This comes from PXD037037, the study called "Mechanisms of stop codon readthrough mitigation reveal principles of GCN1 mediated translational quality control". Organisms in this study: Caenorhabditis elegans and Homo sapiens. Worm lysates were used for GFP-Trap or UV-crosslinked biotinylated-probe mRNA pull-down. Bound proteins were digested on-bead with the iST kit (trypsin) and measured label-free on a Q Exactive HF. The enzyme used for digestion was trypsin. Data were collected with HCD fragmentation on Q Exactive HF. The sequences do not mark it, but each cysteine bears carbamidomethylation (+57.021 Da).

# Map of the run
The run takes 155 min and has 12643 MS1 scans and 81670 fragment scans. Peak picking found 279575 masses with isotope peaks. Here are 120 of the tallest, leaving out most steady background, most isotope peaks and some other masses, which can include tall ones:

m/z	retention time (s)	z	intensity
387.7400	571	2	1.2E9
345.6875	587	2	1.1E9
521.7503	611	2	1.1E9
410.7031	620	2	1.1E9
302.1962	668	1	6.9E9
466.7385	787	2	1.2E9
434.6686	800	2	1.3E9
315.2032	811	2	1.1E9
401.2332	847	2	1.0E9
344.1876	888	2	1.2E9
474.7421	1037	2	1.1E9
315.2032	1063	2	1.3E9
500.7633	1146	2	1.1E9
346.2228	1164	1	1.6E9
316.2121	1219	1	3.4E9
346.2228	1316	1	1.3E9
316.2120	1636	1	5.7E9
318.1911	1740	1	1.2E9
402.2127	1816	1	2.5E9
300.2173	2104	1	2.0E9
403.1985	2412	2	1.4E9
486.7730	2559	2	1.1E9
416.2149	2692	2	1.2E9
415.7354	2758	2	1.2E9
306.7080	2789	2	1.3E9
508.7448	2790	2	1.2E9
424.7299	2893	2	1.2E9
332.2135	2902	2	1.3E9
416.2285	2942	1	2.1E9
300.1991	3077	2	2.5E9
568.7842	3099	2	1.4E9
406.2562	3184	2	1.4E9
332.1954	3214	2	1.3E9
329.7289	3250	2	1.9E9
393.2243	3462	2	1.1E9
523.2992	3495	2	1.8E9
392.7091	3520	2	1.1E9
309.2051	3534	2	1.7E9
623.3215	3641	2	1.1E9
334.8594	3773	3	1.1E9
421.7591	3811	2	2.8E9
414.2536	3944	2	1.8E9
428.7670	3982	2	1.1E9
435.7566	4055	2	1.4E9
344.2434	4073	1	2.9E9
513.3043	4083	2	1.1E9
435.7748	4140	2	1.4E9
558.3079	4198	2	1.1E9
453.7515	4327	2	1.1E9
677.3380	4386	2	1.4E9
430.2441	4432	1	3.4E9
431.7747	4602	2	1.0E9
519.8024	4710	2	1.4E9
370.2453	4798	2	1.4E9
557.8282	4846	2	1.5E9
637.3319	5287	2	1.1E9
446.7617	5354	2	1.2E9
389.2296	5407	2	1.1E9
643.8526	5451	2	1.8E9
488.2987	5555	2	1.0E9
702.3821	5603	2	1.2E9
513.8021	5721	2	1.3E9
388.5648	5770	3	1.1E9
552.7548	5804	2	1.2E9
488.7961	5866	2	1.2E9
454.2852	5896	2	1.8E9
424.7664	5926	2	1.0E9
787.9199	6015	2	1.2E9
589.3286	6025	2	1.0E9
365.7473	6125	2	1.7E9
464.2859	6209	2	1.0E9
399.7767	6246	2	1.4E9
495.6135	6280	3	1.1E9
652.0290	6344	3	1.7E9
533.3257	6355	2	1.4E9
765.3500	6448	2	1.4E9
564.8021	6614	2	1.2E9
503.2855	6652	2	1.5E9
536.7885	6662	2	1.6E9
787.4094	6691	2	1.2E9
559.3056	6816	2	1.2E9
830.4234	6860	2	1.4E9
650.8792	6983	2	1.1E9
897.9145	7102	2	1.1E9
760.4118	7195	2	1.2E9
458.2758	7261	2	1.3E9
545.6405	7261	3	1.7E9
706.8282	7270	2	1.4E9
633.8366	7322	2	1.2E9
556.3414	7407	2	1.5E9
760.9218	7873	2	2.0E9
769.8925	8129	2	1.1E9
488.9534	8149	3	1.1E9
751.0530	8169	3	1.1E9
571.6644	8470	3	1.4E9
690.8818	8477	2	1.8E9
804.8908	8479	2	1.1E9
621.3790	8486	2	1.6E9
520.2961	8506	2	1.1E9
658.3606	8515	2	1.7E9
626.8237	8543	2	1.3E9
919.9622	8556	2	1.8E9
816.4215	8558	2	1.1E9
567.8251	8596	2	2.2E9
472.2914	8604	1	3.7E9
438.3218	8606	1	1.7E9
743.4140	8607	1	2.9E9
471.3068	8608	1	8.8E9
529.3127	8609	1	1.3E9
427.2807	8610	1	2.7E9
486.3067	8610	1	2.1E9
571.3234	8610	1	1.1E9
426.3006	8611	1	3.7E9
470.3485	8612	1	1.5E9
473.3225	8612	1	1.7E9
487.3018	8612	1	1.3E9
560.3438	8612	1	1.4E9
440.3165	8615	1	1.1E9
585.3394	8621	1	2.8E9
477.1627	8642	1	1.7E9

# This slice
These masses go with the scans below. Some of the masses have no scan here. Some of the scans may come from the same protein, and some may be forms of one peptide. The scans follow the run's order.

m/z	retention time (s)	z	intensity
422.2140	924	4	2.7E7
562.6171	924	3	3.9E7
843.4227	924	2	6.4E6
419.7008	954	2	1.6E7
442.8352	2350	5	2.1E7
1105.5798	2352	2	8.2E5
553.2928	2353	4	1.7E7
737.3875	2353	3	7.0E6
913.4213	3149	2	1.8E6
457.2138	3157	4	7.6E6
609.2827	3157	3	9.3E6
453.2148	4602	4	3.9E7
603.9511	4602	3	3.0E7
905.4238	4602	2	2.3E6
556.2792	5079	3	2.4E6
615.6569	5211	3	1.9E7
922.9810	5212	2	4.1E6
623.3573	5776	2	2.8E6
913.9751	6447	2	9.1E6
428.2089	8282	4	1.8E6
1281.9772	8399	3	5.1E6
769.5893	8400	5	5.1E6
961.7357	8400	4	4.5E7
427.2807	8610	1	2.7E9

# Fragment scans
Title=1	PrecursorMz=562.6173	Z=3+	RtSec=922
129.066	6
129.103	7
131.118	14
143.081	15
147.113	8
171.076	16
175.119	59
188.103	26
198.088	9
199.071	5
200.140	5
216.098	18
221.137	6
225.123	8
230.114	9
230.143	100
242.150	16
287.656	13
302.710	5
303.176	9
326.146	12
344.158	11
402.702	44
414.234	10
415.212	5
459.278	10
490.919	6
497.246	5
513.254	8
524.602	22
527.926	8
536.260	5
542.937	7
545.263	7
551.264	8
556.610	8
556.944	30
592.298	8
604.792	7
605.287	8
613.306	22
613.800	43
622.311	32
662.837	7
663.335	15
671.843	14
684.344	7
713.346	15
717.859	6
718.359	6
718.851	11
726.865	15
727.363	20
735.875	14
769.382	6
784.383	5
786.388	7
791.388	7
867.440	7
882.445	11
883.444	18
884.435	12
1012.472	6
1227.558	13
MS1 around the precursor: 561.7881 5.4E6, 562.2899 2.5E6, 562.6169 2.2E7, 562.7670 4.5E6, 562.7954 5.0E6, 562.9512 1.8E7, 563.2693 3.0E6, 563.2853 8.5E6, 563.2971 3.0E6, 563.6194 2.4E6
Peak identities: 230.143: y_3^2+, 175.119: y_1, 402.702: y_6^2+, 613.800: y_10-17^2+, 622.311: y_10^2+, 556.944: p-17^3+, 188.103: a_2, 613.306: y_10-18^2+, 524.602: y_13^3+, 727.363: y_12-17^2+, 216.098: b_2, 663.335: y_11-17^2+, 726.865: y_12-18^2+, 671.843: y_11^2+, 735.875: y_12^2+, 1227.558: b_11, 287.656: y_4^2+, 326.146: b_3-18, 882.445: b_8, 344.158: b_3, 459.278: y_3, 230.114: int. TQ, 198.088: b_2-18, 556.610: p-18^3+, 662.837: y_11-18^2+, 490.919: y_12^3+, 199.071: b_2-17
Hits:
  NTQVPARDTEDQRR - 0.99
Source protein: Cytochrome b-c1 complex subunit Rieske, mitochondrial (isp-1, O44512)

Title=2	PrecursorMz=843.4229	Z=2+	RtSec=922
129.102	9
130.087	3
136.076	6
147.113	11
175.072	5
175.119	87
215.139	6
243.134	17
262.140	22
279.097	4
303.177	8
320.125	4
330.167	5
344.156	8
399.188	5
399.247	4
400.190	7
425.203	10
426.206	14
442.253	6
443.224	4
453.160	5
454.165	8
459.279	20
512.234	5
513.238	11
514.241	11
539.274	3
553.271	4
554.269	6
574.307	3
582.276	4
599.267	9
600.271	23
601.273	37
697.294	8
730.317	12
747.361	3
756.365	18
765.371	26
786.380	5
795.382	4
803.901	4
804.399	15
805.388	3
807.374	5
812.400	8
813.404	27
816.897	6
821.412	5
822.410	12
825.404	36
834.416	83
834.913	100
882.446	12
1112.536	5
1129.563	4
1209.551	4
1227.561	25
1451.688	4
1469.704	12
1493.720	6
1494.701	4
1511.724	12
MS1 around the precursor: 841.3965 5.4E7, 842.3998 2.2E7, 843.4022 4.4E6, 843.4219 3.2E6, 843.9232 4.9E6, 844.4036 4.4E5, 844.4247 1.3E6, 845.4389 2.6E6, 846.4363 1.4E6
Same neutral mass as scan 1, in a different charge state and at about the same time. The peaks in common include that scan's b_3, b_8, b_11, y_1 and y_3.
Peak identities: 834.913: p-17^2+, 175.119: y_1, 834.416: p-18^2+, 1227.561: b_11, 459.279: y_3, 756.365: b_13^2+, 804.399: y_6, 1511.724: b_13, 882.446: b_8, 344.156: b_3, 442.253: y_3-17, 1493.720: b_13-18, 786.380: y_6-18, 1112.536: b_10, 1494.701: b_13-17, 1209.551: b_11-18, 443.224: b_4, 574.307: y_4, 747.361: b_13-18^2+
Hits:
  NTQVPARDTEDQRR - 0.90
Source protein: Cytochrome b-c1 complex subunit Rieske, mitochondrial (isp-1, O44512)

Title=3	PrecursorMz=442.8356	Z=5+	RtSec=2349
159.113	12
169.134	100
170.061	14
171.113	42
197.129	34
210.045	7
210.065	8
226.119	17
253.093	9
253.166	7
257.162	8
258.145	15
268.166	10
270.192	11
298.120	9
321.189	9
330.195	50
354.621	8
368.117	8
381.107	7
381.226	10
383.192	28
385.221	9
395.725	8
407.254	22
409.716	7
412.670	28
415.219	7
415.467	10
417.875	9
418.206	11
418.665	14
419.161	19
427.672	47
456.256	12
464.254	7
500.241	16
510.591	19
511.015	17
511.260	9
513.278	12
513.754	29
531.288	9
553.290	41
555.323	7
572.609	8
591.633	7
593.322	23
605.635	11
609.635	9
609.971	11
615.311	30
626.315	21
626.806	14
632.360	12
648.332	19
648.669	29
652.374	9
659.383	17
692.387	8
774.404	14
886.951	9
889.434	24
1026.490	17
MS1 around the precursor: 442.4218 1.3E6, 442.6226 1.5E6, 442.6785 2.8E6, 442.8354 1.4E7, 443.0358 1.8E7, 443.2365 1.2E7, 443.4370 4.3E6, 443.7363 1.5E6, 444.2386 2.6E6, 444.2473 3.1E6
Peak identities: 330.195: y_5^2+, 171.113: b_2, 553.290: b_6, 615.311: y_15^3+, 513.754: y_8^2+, 648.669: y_16^3+ 13C, 383.192: int. PVAD, 889.434: y_7, 407.254: int. LRH, 626.315: y_10^2+, 648.332: y_16^3+, 659.383: y_5, 1026.490: y_8, 500.241: int. HPQH, 258.145: y_2-17, 774.404: y_6, 513.278: int. ERVQ, 456.256: int. ADLR, 418.206: y_10^3+ 13C, 268.166: b_3, 886.951: y_14^2+, 321.189: y_5-18^2+, 385.221: int. DLR, 417.875: y_10^3+, 652.374: int. PVADLR, 257.162: y_4-17^2+, 368.117: int. HDD, 591.633: y_14^3+
Hits:
  AVPVADLRHPQHDDERVQK - 0.99
Source protein: Cytochrome b-c1 complex subunit Rieske, mitochondrial (isp-1, O44512)

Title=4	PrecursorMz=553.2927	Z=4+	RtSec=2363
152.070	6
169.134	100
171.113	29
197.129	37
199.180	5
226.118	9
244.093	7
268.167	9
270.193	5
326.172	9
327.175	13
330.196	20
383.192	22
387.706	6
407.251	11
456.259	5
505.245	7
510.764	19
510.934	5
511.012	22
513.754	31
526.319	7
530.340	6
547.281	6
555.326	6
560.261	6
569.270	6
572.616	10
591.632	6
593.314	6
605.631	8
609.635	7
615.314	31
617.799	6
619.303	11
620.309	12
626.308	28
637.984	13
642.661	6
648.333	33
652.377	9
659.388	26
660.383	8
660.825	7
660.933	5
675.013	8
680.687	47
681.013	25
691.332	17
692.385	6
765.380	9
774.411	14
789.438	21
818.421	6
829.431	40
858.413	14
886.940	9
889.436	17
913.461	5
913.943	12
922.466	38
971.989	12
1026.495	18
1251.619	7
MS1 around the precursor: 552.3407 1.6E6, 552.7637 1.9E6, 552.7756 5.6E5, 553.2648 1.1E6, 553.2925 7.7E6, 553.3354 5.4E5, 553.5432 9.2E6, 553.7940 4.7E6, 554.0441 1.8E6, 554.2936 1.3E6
The same neutral mass as scan 3, at another charge and at about the same time. Shared peaks include that scan's y_7, y_8, y_8^2+, y_10^2+, y_14^2+, y_14^3+, y_15^3+ and y_16^3+.
Peak identities: 169.134: int. VP-28, 680.687: y_17^3+, 829.431: y_13^2+, 922.466: y_15^2+, 197.129: int. VP, 648.333: y_16^3+, 615.314: y_15^3+, 513.754: y_8^2+, 171.113: b_2, 626.308: y_10^2+, 659.388: y_5, 511.012: y_17^4+ 13C, 383.192: int. PVAD, 330.196: y_5^2+, 510.764: y_17^4+, 1026.495: y_8, 889.436: y_7, 774.411: y_6, 971.989: y_16^2+, 913.943: y_15-17^2+, 407.251: int. LRH, 886.940: y_14^2+, 652.377: int. PVADLR, 268.167: b_3, 226.118: int. PQ, 505.245: y_8-17^2+, 1251.619: y_10, 530.340: y_4, 387.706: y_6^2+, 591.632: y_14^3+, 617.799: y_10-17^2+, 569.270: y_9-17^2+, 913.461: y_15-18^2+, 456.259: int. ADLR, 270.193: int. LR
Hits:
  AVPVADLRHPQHDDERVQK - 0.99
Source protein: Cytochrome b-c1 complex subunit Rieske, mitochondrial (isp-1, O44512)

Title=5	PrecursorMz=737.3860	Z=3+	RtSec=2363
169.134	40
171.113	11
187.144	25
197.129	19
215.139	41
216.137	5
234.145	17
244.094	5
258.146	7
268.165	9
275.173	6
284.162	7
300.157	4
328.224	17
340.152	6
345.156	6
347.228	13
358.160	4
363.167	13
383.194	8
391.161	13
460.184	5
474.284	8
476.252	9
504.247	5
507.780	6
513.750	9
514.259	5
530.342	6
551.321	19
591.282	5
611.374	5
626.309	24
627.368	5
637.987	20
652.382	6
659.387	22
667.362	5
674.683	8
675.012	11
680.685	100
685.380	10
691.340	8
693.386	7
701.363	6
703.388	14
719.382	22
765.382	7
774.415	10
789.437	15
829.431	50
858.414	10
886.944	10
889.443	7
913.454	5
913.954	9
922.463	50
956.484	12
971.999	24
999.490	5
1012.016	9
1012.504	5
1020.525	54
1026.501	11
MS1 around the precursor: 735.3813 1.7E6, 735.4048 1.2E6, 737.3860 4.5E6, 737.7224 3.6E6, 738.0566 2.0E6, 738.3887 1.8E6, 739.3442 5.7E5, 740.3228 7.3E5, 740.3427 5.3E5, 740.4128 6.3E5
Same neutral mass as scan 3, in a different charge state and at about the same time. The peaks in common include that scan's b_3, y_5, y_6, y_7, y_8, y_8^2+, y_10^2+ and y_14^2+.
Peak identities: 680.685: y_17^3+, 1020.525: y_17^2+, 829.431: y_13^2+, 922.463: y_15^2+, 971.999: y_16^2+, 626.309: y_10^2+, 659.387: y_5, 1026.501: y_8, 171.113: b_2, 886.944: y_14^2+, 774.415: y_6, 513.750: y_8^2+, 913.954: y_15-17^2+, 1012.016: y_17-17^2+, 268.165: b_3, 383.194: int. PVAD, 889.443: y_7, 258.146: y_2-17, 652.382: int. PVADLR, 275.173: y_2, 530.342: y_4, 913.454: y_15-18^2+, 300.157: int. ADL
Hits:
  AVPVADLRHPQHDDERVQK - 0.99
Source protein: Cytochrome b-c1 complex subunit Rieske, mitochondrial (isp-1, O44512)

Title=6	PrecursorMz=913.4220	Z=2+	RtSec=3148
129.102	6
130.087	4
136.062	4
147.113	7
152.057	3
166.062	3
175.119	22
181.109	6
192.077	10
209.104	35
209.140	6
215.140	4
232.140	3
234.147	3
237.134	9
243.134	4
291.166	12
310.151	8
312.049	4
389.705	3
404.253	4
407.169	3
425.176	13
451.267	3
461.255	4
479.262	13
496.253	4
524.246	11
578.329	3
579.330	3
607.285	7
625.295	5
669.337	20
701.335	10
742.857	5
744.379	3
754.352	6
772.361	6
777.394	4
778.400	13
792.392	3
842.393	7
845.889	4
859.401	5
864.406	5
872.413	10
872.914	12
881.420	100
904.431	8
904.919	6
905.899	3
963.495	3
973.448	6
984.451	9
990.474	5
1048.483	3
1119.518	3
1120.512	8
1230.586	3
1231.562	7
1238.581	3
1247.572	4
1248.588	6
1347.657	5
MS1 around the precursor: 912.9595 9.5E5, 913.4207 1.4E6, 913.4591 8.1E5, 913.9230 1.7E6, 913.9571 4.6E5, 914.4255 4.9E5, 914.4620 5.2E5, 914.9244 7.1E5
Peak identities: 881.420: p-64^2+, 209.104: b_2, 175.119: y_1, 669.337: y_11-64^2+, 778.400: y_6-64, 425.176: b_4, 524.246: b_5, 701.335: y_11^2+, 984.451: b_9, 310.151: b_3, 607.285: b_6-18, 842.393: y_6, 181.109: a_2, 772.361: b_7, 754.352: b_7-18, 625.295: b_6, 990.474: y_8-64, 496.253: a_5, 407.169: b_4-18
Hits:
  AHTDVTFPDM[Oxidation]SNYRR - 0.99
Source protein: Cytochrome b-c1 complex subunit Rieske, mitochondrial (isp-1, O44512)

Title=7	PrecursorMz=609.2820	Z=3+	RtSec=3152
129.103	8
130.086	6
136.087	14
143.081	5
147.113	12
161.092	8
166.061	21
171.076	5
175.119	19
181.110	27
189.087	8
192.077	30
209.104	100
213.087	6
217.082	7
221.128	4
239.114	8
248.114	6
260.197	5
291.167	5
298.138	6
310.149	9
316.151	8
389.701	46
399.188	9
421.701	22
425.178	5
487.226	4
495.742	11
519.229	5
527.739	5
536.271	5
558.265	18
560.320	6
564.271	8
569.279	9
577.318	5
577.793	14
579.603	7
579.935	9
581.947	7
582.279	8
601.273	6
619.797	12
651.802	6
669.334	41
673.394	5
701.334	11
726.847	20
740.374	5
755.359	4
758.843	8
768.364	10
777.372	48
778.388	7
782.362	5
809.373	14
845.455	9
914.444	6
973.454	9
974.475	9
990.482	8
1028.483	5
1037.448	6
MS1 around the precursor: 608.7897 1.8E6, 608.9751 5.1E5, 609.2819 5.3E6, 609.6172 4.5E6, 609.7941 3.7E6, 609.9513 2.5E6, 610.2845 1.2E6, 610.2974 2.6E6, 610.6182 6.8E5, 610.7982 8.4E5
The same neutral mass as scan 6, in a different charge state and at about the same time. Recurring here: that scan's b_2, b_3, b_4, y_1 and y_11^2+.
Peak identities: 209.104: b_2, 777.372: y_13-64^2+, 389.701: y_6-64^2+, 669.334: y_11-64^2+, 181.110: a_2, 421.701: y_6^2+, 726.847: y_12-64^2+, 175.119: y_1, 809.373: y_13^2+, 619.797: y_10-64^2+, 701.334: y_11^2+, 495.742: y_8-64^2+, 569.279: y_9-64^2+, 310.149: b_3, 316.151: int. TDV, 990.482: y_8-64, 758.843: y_12^2+, 651.802: y_10^2+, 298.138: int. TDV-18, 1037.448: y_8-17, 601.273: y_9^2+, 519.229: y_8-17^2+, 425.178: b_4, 527.739: y_8^2+
Hits:
  AHTDVTFPDM[Oxidation]SNYRR - 0.98
Source protein: Cytochrome b-c1 complex subunit Rieske, mitochondrial (isp-1, O44512)

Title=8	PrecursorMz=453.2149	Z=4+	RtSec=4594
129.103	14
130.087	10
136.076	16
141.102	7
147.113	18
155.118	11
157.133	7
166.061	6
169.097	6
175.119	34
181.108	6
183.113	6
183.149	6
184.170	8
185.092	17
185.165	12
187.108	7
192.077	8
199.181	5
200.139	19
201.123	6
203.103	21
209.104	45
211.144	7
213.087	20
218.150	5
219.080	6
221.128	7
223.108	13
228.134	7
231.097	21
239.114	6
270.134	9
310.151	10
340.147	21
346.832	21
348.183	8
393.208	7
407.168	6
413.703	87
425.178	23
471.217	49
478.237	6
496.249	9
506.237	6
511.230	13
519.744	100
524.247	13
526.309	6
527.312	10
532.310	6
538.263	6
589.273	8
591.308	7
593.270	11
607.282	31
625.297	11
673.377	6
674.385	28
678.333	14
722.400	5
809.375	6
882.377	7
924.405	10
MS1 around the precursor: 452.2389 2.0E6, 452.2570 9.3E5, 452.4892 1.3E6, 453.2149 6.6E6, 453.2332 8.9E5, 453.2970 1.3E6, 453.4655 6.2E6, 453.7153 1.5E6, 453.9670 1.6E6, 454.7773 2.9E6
Against scan 7, the neutral mass is about 15.99 Da lighter. Shared peaks include scan 7's b_2, b_3, b_4 and y_1. Shifted by that mass, divided by the ion's charge: scan 7's y_6^2+ to 413.703, y_8^2+ to 519.744.
Peak identities: 519.744: y_8^2+, 413.703: y_6^2+, 471.217: y_7^2+, 209.104: b_2, 175.119: y_1, 607.282: b_6-18, 425.178: b_4, 346.832: y_8^3+, 213.087: int. PD, 185.092: int. PD-28, 136.076: imm. Y, 678.333: y_5-17, 511.230: y_8-17^2+, 524.247: b_5, 625.297: b_6, 924.405: y_7-17, 310.151: b_3, 496.249: a_5, 348.183: y_5^2+, 407.168: b_4-18, 219.080: int. MS, 183.113: int. VT-18, 181.108: a_2, 506.237: b_5-18, 809.375: y_6-17, 201.123: int. VT, 239.114: int. HT
Hits:
  AHTDVTFPDMSNYRR - 0.99
Source protein: Cytochrome b-c1 complex subunit Rieske, mitochondrial (isp-1, O44512)

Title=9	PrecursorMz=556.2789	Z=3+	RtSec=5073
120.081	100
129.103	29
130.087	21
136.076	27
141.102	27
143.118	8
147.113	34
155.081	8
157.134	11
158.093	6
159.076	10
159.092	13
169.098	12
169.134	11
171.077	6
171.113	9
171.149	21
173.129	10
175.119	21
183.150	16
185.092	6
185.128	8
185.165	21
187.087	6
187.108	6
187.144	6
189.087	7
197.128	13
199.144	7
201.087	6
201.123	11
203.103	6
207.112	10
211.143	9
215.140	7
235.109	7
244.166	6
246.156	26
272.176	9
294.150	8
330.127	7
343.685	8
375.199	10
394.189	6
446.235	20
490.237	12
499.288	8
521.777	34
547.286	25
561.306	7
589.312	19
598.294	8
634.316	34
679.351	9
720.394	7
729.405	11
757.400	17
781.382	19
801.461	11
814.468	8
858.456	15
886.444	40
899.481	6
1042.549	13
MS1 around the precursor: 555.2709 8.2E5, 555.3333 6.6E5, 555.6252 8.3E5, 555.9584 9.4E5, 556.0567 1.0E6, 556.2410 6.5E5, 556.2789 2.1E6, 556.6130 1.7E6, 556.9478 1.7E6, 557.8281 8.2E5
Peak identities: 120.081: imm. F, 886.444: b_8, 634.316: y_6, 246.156: y_2, 547.286: y_5, 175.119: y_1, 446.235: y_4, 589.312: b_5, 781.382: y_7, 757.400: b_7, 490.237: b_4, 729.405: a_7, 375.199: y_3, 343.685: b_6^2+, 158.093: y_1-17
Hits:
  AFRDVPAEFSTAEAR - 0.99
Source protein: Cytochrome b-c1 complex subunit Rieske, mitochondrial (isp-1, O44512)

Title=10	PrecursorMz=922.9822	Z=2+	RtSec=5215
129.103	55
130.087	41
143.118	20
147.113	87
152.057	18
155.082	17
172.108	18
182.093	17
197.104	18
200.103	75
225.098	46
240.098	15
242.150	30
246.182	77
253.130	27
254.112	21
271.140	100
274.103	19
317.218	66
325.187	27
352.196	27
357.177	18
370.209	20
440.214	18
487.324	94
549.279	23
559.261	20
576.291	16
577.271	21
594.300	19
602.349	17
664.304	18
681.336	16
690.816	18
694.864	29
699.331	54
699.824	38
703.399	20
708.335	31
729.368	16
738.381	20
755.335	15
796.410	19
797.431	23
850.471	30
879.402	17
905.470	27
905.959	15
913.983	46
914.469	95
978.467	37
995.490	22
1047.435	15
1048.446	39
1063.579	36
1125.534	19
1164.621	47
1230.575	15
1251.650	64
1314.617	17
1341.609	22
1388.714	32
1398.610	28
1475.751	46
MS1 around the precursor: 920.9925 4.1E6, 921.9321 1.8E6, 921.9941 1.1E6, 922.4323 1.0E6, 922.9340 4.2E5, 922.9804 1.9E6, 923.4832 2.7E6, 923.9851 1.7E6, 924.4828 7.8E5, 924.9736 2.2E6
Peak identities: 271.140: b_3, 914.469: p-17^2+, 487.324: y_5, 147.113: y_1, 246.182: y_2, 200.103: b_2, 317.218: y_3, 1251.650: y_13, 129.103: y_1-18, 699.331: b_15-18^2+, 1164.621: y_12, 225.098: int. SH, 1475.751: y_15, 130.087: y_1-17, 699.824: b_15-17^2+, 978.467: b_11-17, 1063.579: y_11, 1388.714: y_14, 708.335: b_15^2+, 242.150: int. AAV, 850.471: y_8, 694.864: y_14^2+, 352.196: b_4-18, 253.130: b_3-18, 1341.609: b_14-17, 995.490: b_11, 577.271: b_6-17, 254.112: b_3-17, 370.209: b_4, 738.381: y_15^2+, 703.399: y_7, 594.300: b_6, 1125.534: b_12-17, 274.103: int. TN[Deamidated]G, 197.104: int. SH-28, 664.304: b_7-17, 357.177: int. N[Deamidated]GLA, 440.214: b_5-17, 172.108: a_2, 182.093: b_2-18, 879.402: b_10-17, 602.349: y_6, 681.336: b_7, 576.291: b_6-18, 729.368: y_15-18^2+
Hits:
  QAAVSHSTGGVFTN[Deamidated]GLAVK - 0.99
Source protein: Cytochrome b-c1 complex subunit Rieske, mitochondrial (isp-1, O44512)

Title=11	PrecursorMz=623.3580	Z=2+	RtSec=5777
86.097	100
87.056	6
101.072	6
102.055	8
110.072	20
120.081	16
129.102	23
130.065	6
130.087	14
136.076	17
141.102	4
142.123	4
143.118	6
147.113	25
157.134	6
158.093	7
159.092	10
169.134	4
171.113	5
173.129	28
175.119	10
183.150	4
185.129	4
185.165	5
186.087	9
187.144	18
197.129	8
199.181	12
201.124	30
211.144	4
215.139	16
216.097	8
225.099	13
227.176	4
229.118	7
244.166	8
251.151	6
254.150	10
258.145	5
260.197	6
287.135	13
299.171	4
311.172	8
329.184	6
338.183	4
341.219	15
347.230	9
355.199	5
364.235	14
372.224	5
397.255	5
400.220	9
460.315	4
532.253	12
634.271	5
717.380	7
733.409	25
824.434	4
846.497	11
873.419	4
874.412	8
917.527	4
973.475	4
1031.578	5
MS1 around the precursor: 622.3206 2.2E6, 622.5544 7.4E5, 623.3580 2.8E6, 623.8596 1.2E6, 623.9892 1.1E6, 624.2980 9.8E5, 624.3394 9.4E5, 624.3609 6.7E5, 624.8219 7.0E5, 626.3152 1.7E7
Peak identities: 86.097: imm. L/I, 147.113: y_1, 733.409: y_7, 129.102: y_1-18, 187.144: a_2, 215.139: b_2, 130.087: y_1-17, 287.135: int. TNA, 846.497: y_8, 347.230: y_3, 400.220: b_4, 311.172: b_3-18, 102.055: imm. E, 197.129: b_2-18, 329.184: b_3, 87.056: imm. N, 260.197: y_2, 1031.578: y_10, 258.145: int. IGS, 372.224: a_4, 299.171: int. NAI, 917.527: y_9, 460.315: y_4
Hits:
  ITNAIGSELSIK - 0.99
Source protein: Phosphorylated adapter RNA export protein (CELE_Y71H2B.2, Q9N4E8)

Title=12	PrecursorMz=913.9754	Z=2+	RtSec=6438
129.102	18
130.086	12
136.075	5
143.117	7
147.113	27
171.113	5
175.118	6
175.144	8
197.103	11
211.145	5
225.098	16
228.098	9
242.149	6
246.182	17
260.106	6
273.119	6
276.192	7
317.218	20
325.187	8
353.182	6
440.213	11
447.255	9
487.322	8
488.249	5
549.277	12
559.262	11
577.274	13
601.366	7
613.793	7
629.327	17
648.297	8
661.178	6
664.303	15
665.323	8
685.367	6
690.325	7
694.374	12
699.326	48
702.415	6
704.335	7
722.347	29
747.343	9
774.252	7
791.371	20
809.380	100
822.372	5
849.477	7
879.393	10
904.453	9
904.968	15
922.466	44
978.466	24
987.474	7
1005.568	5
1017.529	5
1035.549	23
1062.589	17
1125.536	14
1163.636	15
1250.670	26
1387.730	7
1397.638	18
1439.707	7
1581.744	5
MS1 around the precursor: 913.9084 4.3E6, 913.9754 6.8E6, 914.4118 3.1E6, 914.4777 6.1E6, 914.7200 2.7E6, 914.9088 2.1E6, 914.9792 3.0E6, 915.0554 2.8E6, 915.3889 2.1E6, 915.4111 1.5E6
Against scan 10, the neutral mass is about 18.01 Da lighter. The peaks in common include scan 10's y_1, y_2, y_3 and y_5. Moved by the same mass, divided by the ion's charge: scan 10's b_15^2+ to 699.326.
Peak identities: 699.326: b_15^2+, 147.113: y_1, 1250.670: y_13, 978.466: b_11, 317.218: y_3, 1397.638: b_15, 129.102: y_1-18, 1062.589: y_11, 246.182: y_2, 225.098: int. SH, 664.303: b_7, 1163.636: y_12, 904.968: p-18^2+, 1125.536: b_12, 577.274: b_6, 694.374: y_14^2+, 130.086: y_1-17, 549.277: a_6, 440.213: b_5, 559.262: b_6-18, 197.103: int. SH-28, 879.393: b_10, 747.343: b_8-18, 325.187: a_4, 487.322: y_5, 849.477: y_8, 143.117: int. AV-28, 690.325: b_15-18^2+, 613.793: b_13^2+, 1387.730: y_14, 601.366: y_6, 242.149: int. AAV, 702.415: y_7, 273.119: int. TNG, 353.182: b_4, 685.367: y_14-18^2+, 1005.568: y_10, 171.113: int. AV, 822.372: b_9, 1581.744: b_17
Hits:
  [Gln->pyro-Glu]-QAAVSHSTGGVFTNGLAVK - 0.99
Source protein: Cytochrome b-c1 complex subunit Rieske, mitochondrial (isp-1, O44512)

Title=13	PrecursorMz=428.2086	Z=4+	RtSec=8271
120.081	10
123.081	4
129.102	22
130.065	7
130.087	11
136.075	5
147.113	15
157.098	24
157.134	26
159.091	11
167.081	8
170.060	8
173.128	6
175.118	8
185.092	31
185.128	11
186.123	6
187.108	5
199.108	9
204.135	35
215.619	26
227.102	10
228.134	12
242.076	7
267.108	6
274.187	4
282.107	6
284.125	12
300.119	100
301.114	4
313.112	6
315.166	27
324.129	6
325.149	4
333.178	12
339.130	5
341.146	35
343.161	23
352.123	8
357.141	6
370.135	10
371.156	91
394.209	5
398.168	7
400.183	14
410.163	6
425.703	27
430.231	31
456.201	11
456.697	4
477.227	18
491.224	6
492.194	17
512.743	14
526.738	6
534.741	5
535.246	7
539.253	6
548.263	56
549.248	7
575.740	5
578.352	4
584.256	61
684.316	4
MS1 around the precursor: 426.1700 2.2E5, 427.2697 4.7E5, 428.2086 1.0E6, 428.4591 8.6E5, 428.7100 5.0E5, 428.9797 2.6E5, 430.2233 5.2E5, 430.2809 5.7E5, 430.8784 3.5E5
Peak identities: 204.135: y_2, 430.231: y_4, 315.166: y_3-18, 157.134: a_2, 215.619: y_4^2+, 129.102: y_1-18, 147.113: y_1, 284.125: int. PEG, 333.178: y_3, 185.128: b_2, 130.087: y_1-17, 186.123: y_2-18, 187.108: y_2-17, 684.316: y_12^2+
Hits:
  ALASIEINMADIPEGK with a calcium ion in place of two protons (+37.947 Da) (unlocalised) - 0.40
Source protein: Cytochrome b-c1 complex subunit Rieske, mitochondrial (isp-1, O44512), if the peptide is right

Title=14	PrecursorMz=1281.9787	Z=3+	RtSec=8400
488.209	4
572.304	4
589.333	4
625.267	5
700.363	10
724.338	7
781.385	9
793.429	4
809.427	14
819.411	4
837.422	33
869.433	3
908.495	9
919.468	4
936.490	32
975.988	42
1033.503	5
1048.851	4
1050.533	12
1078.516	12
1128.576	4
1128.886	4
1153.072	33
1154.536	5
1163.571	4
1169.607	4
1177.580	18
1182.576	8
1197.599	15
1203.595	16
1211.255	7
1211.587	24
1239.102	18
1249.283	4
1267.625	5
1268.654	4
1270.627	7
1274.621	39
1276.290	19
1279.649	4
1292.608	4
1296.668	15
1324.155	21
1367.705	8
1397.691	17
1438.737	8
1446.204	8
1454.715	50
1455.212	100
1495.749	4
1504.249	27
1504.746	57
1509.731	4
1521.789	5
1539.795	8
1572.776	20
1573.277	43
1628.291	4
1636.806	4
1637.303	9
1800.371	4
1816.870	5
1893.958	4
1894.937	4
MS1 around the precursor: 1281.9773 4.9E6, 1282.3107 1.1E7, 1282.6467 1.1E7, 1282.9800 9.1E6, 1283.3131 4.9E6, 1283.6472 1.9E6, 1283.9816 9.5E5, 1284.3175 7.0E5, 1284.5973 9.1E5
Peak identities: 1455.212: y_28^2+ 13C, 1504.746: y_29^2+ 13C, 1454.715: y_28^2+, 1573.277: y_30^2+ 13C, 975.988: y_18^2+, 1274.621: y_25^2+, 837.422: b_8, 1153.072: y_22^2+, 936.490: b_9, 1504.249: y_29^2+, 1211.587: y_35^3+ 13C, 1324.155: y_26^2+, 1572.776: y_30^2+, 1276.290: p-17^3+, 1239.102: y_24^2+, 1177.580: y_11, 1397.691: y_27^2+, 1203.595: y_23^2+, 1197.599: b_11, 1296.668: b_12, 809.427: a_8, 1050.533: b_10, 1078.516: y_10, 700.363: b_7, 1637.303: y_31^2+ 13C, 781.385: y_7, 908.495: a_9, 1438.737: b_14, 1367.705: b_13, 1446.204: y_28-17^2+, 1539.795: b_15, 1211.255: y_35^3+, 1033.503: y_19^2+, 1521.789: b_15-18, 572.304: b_6, 1495.749: y_29-17^2+, 1893.958: b_19, 1292.608: y_12, 919.468: b_9-17, 1636.806: y_31^2+, 1628.291: y_31-17^2+, 819.411: b_8-18, 1279.649: b_12-17, 1169.607: a_11, 869.433: y_16^2+
Hits:
  VISGSQQHVNFVAATPAADNVAAFRDVPAEFSTAEAR - 0.90
Source protein: Cytochrome b-c1 complex subunit Rieske, mitochondrial (isp-1, O44512)

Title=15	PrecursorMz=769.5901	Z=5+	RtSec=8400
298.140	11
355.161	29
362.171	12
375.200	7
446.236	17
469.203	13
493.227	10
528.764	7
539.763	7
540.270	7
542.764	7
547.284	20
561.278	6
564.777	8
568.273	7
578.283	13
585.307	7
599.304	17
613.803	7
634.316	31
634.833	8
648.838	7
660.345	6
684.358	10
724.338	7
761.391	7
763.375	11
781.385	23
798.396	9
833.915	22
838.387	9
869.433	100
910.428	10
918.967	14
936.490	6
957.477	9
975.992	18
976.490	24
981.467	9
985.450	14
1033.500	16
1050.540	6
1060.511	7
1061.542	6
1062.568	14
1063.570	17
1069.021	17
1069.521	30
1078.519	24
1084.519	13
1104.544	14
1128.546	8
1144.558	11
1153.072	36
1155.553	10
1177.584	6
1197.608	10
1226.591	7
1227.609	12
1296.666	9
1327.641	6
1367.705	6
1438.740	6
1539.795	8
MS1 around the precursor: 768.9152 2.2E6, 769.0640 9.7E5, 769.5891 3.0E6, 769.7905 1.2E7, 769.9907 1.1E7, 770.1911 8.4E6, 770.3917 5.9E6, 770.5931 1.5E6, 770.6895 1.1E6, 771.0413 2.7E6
Same neutral mass as scan 14, in a different charge state and at about the same time. Shared peaks include that scan's b_15, y_7, y_10, y_11, y_16^2+, y_18^2+, y_19^2+ and y_22^2+.
Peak identities: 869.433: y_16^2+, 1153.072: y_22^2+, 634.316: y_6, 1069.521: y_20^2+ 13C, 355.161: int. PAAD, 976.490: y_18^2+ 13C, 1078.519: y_10, 781.385: y_7, 833.915: y_15^2+, 547.284: y_5, 975.992: y_18^2+, 1069.021: y_20^2+, 599.304: b_11^2+, 446.236: y_4, 1033.500: y_19^2+, 1104.544: y_21^2+, 918.967: y_17^2+, 469.203: int. PAADN, 1144.558: y_22-17^2+, 763.375: y_7-18, 298.140: int. PAE, 910.428: y_8, 1197.608: b_11, 684.358: b_13^2+, 981.467: y_9, 1296.666: b_12, 798.396: y_14^2+, 1539.795: b_15, 568.273: int. PAADNV, 539.763: y_10^2+, 761.391: b_15-18^2+, 648.838: b_12^2+, 1060.511: y_10-18, 375.200: y_3, 1438.740: b_14, 1367.705: b_13, 1177.584: y_11, 1050.540: b_10, 936.490: b_9
Hits:
  VISGSQQHVNFVAATPAADNVAAFRDVPAEFSTAEAR - 0.99
Source protein: Cytochrome b-c1 complex subunit Rieske, mitochondrial (isp-1, O44512)

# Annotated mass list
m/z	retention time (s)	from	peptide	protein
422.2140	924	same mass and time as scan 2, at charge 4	NTQVPARDTEDQRR	isp-1
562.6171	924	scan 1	NTQVPARDTEDQRR	isp-1
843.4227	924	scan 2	NTQVPARDTEDQRR	isp-1
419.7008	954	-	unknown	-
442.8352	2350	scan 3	AVPVADLRHPQHDDERVQK	isp-1
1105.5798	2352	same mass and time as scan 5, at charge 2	AVPVADLRHPQHDDERVQK	isp-1
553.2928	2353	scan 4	AVPVADLRHPQHDDERVQK	isp-1
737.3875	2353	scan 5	AVPVADLRHPQHDDERVQK	isp-1
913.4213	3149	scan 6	AHTDVTFPDM[Oxidation]SNYRR	isp-1
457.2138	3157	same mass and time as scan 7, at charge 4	AHTDVTFPDM[Oxidation]SNYRR	isp-1
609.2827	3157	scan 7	AHTDVTFPDM[Oxidation]SNYRR	isp-1
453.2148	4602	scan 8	AHTDVTFPDMSNYRR	isp-1
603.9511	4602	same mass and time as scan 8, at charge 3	AHTDVTFPDMSNYRR	isp-1
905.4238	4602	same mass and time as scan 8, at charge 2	AHTDVTFPDMSNYRR	isp-1
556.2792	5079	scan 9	AFRDVPAEFSTAEAR	isp-1
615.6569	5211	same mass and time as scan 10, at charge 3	QAAVSHSTGGVFTN[Deamidated]GLAVK	isp-1
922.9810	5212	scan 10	QAAVSHSTGGVFTN[Deamidated]GLAVK	isp-1
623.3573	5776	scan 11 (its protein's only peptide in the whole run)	ITNAIGSELSIK	Phosphorylated adapter RNA export protein (Q9N4E8) (rests on one peptide)
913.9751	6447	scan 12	[Gln->pyro-Glu]-QAAVSHSTGGVFTNGLAVK	isp-1
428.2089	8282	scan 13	ALASIEINMADIPEGK + a calcium ion in place of two protons (+37.947 Da) (site open) (only a guess)	isp-1, if the peptide is right
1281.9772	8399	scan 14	VISGSQQHVNFVAATPAADNVAAFRDVPAEFSTAEAR	isp-1
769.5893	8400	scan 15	VISGSQQHVNFVAATPAADNVAAFRDVPAEFSTAEAR	isp-1
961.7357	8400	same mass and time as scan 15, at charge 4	VISGSQQHVNFVAATPAADNVAAFRDVPAEFSTAEAR	isp-1
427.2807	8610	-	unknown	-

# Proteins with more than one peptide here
- Scans 1, 2, 3, 4, 5, 6, 7, 8, 9, 10, 12, 14 and 15: 6 peptides of Cytochrome b-c1 complex subunit Rieske, mitochondrial (isp-1, O44512). These scans cover residues 14-69, 79-93, 98-111 and 190-208 of its 276 residues. Scan 13 may belong here too.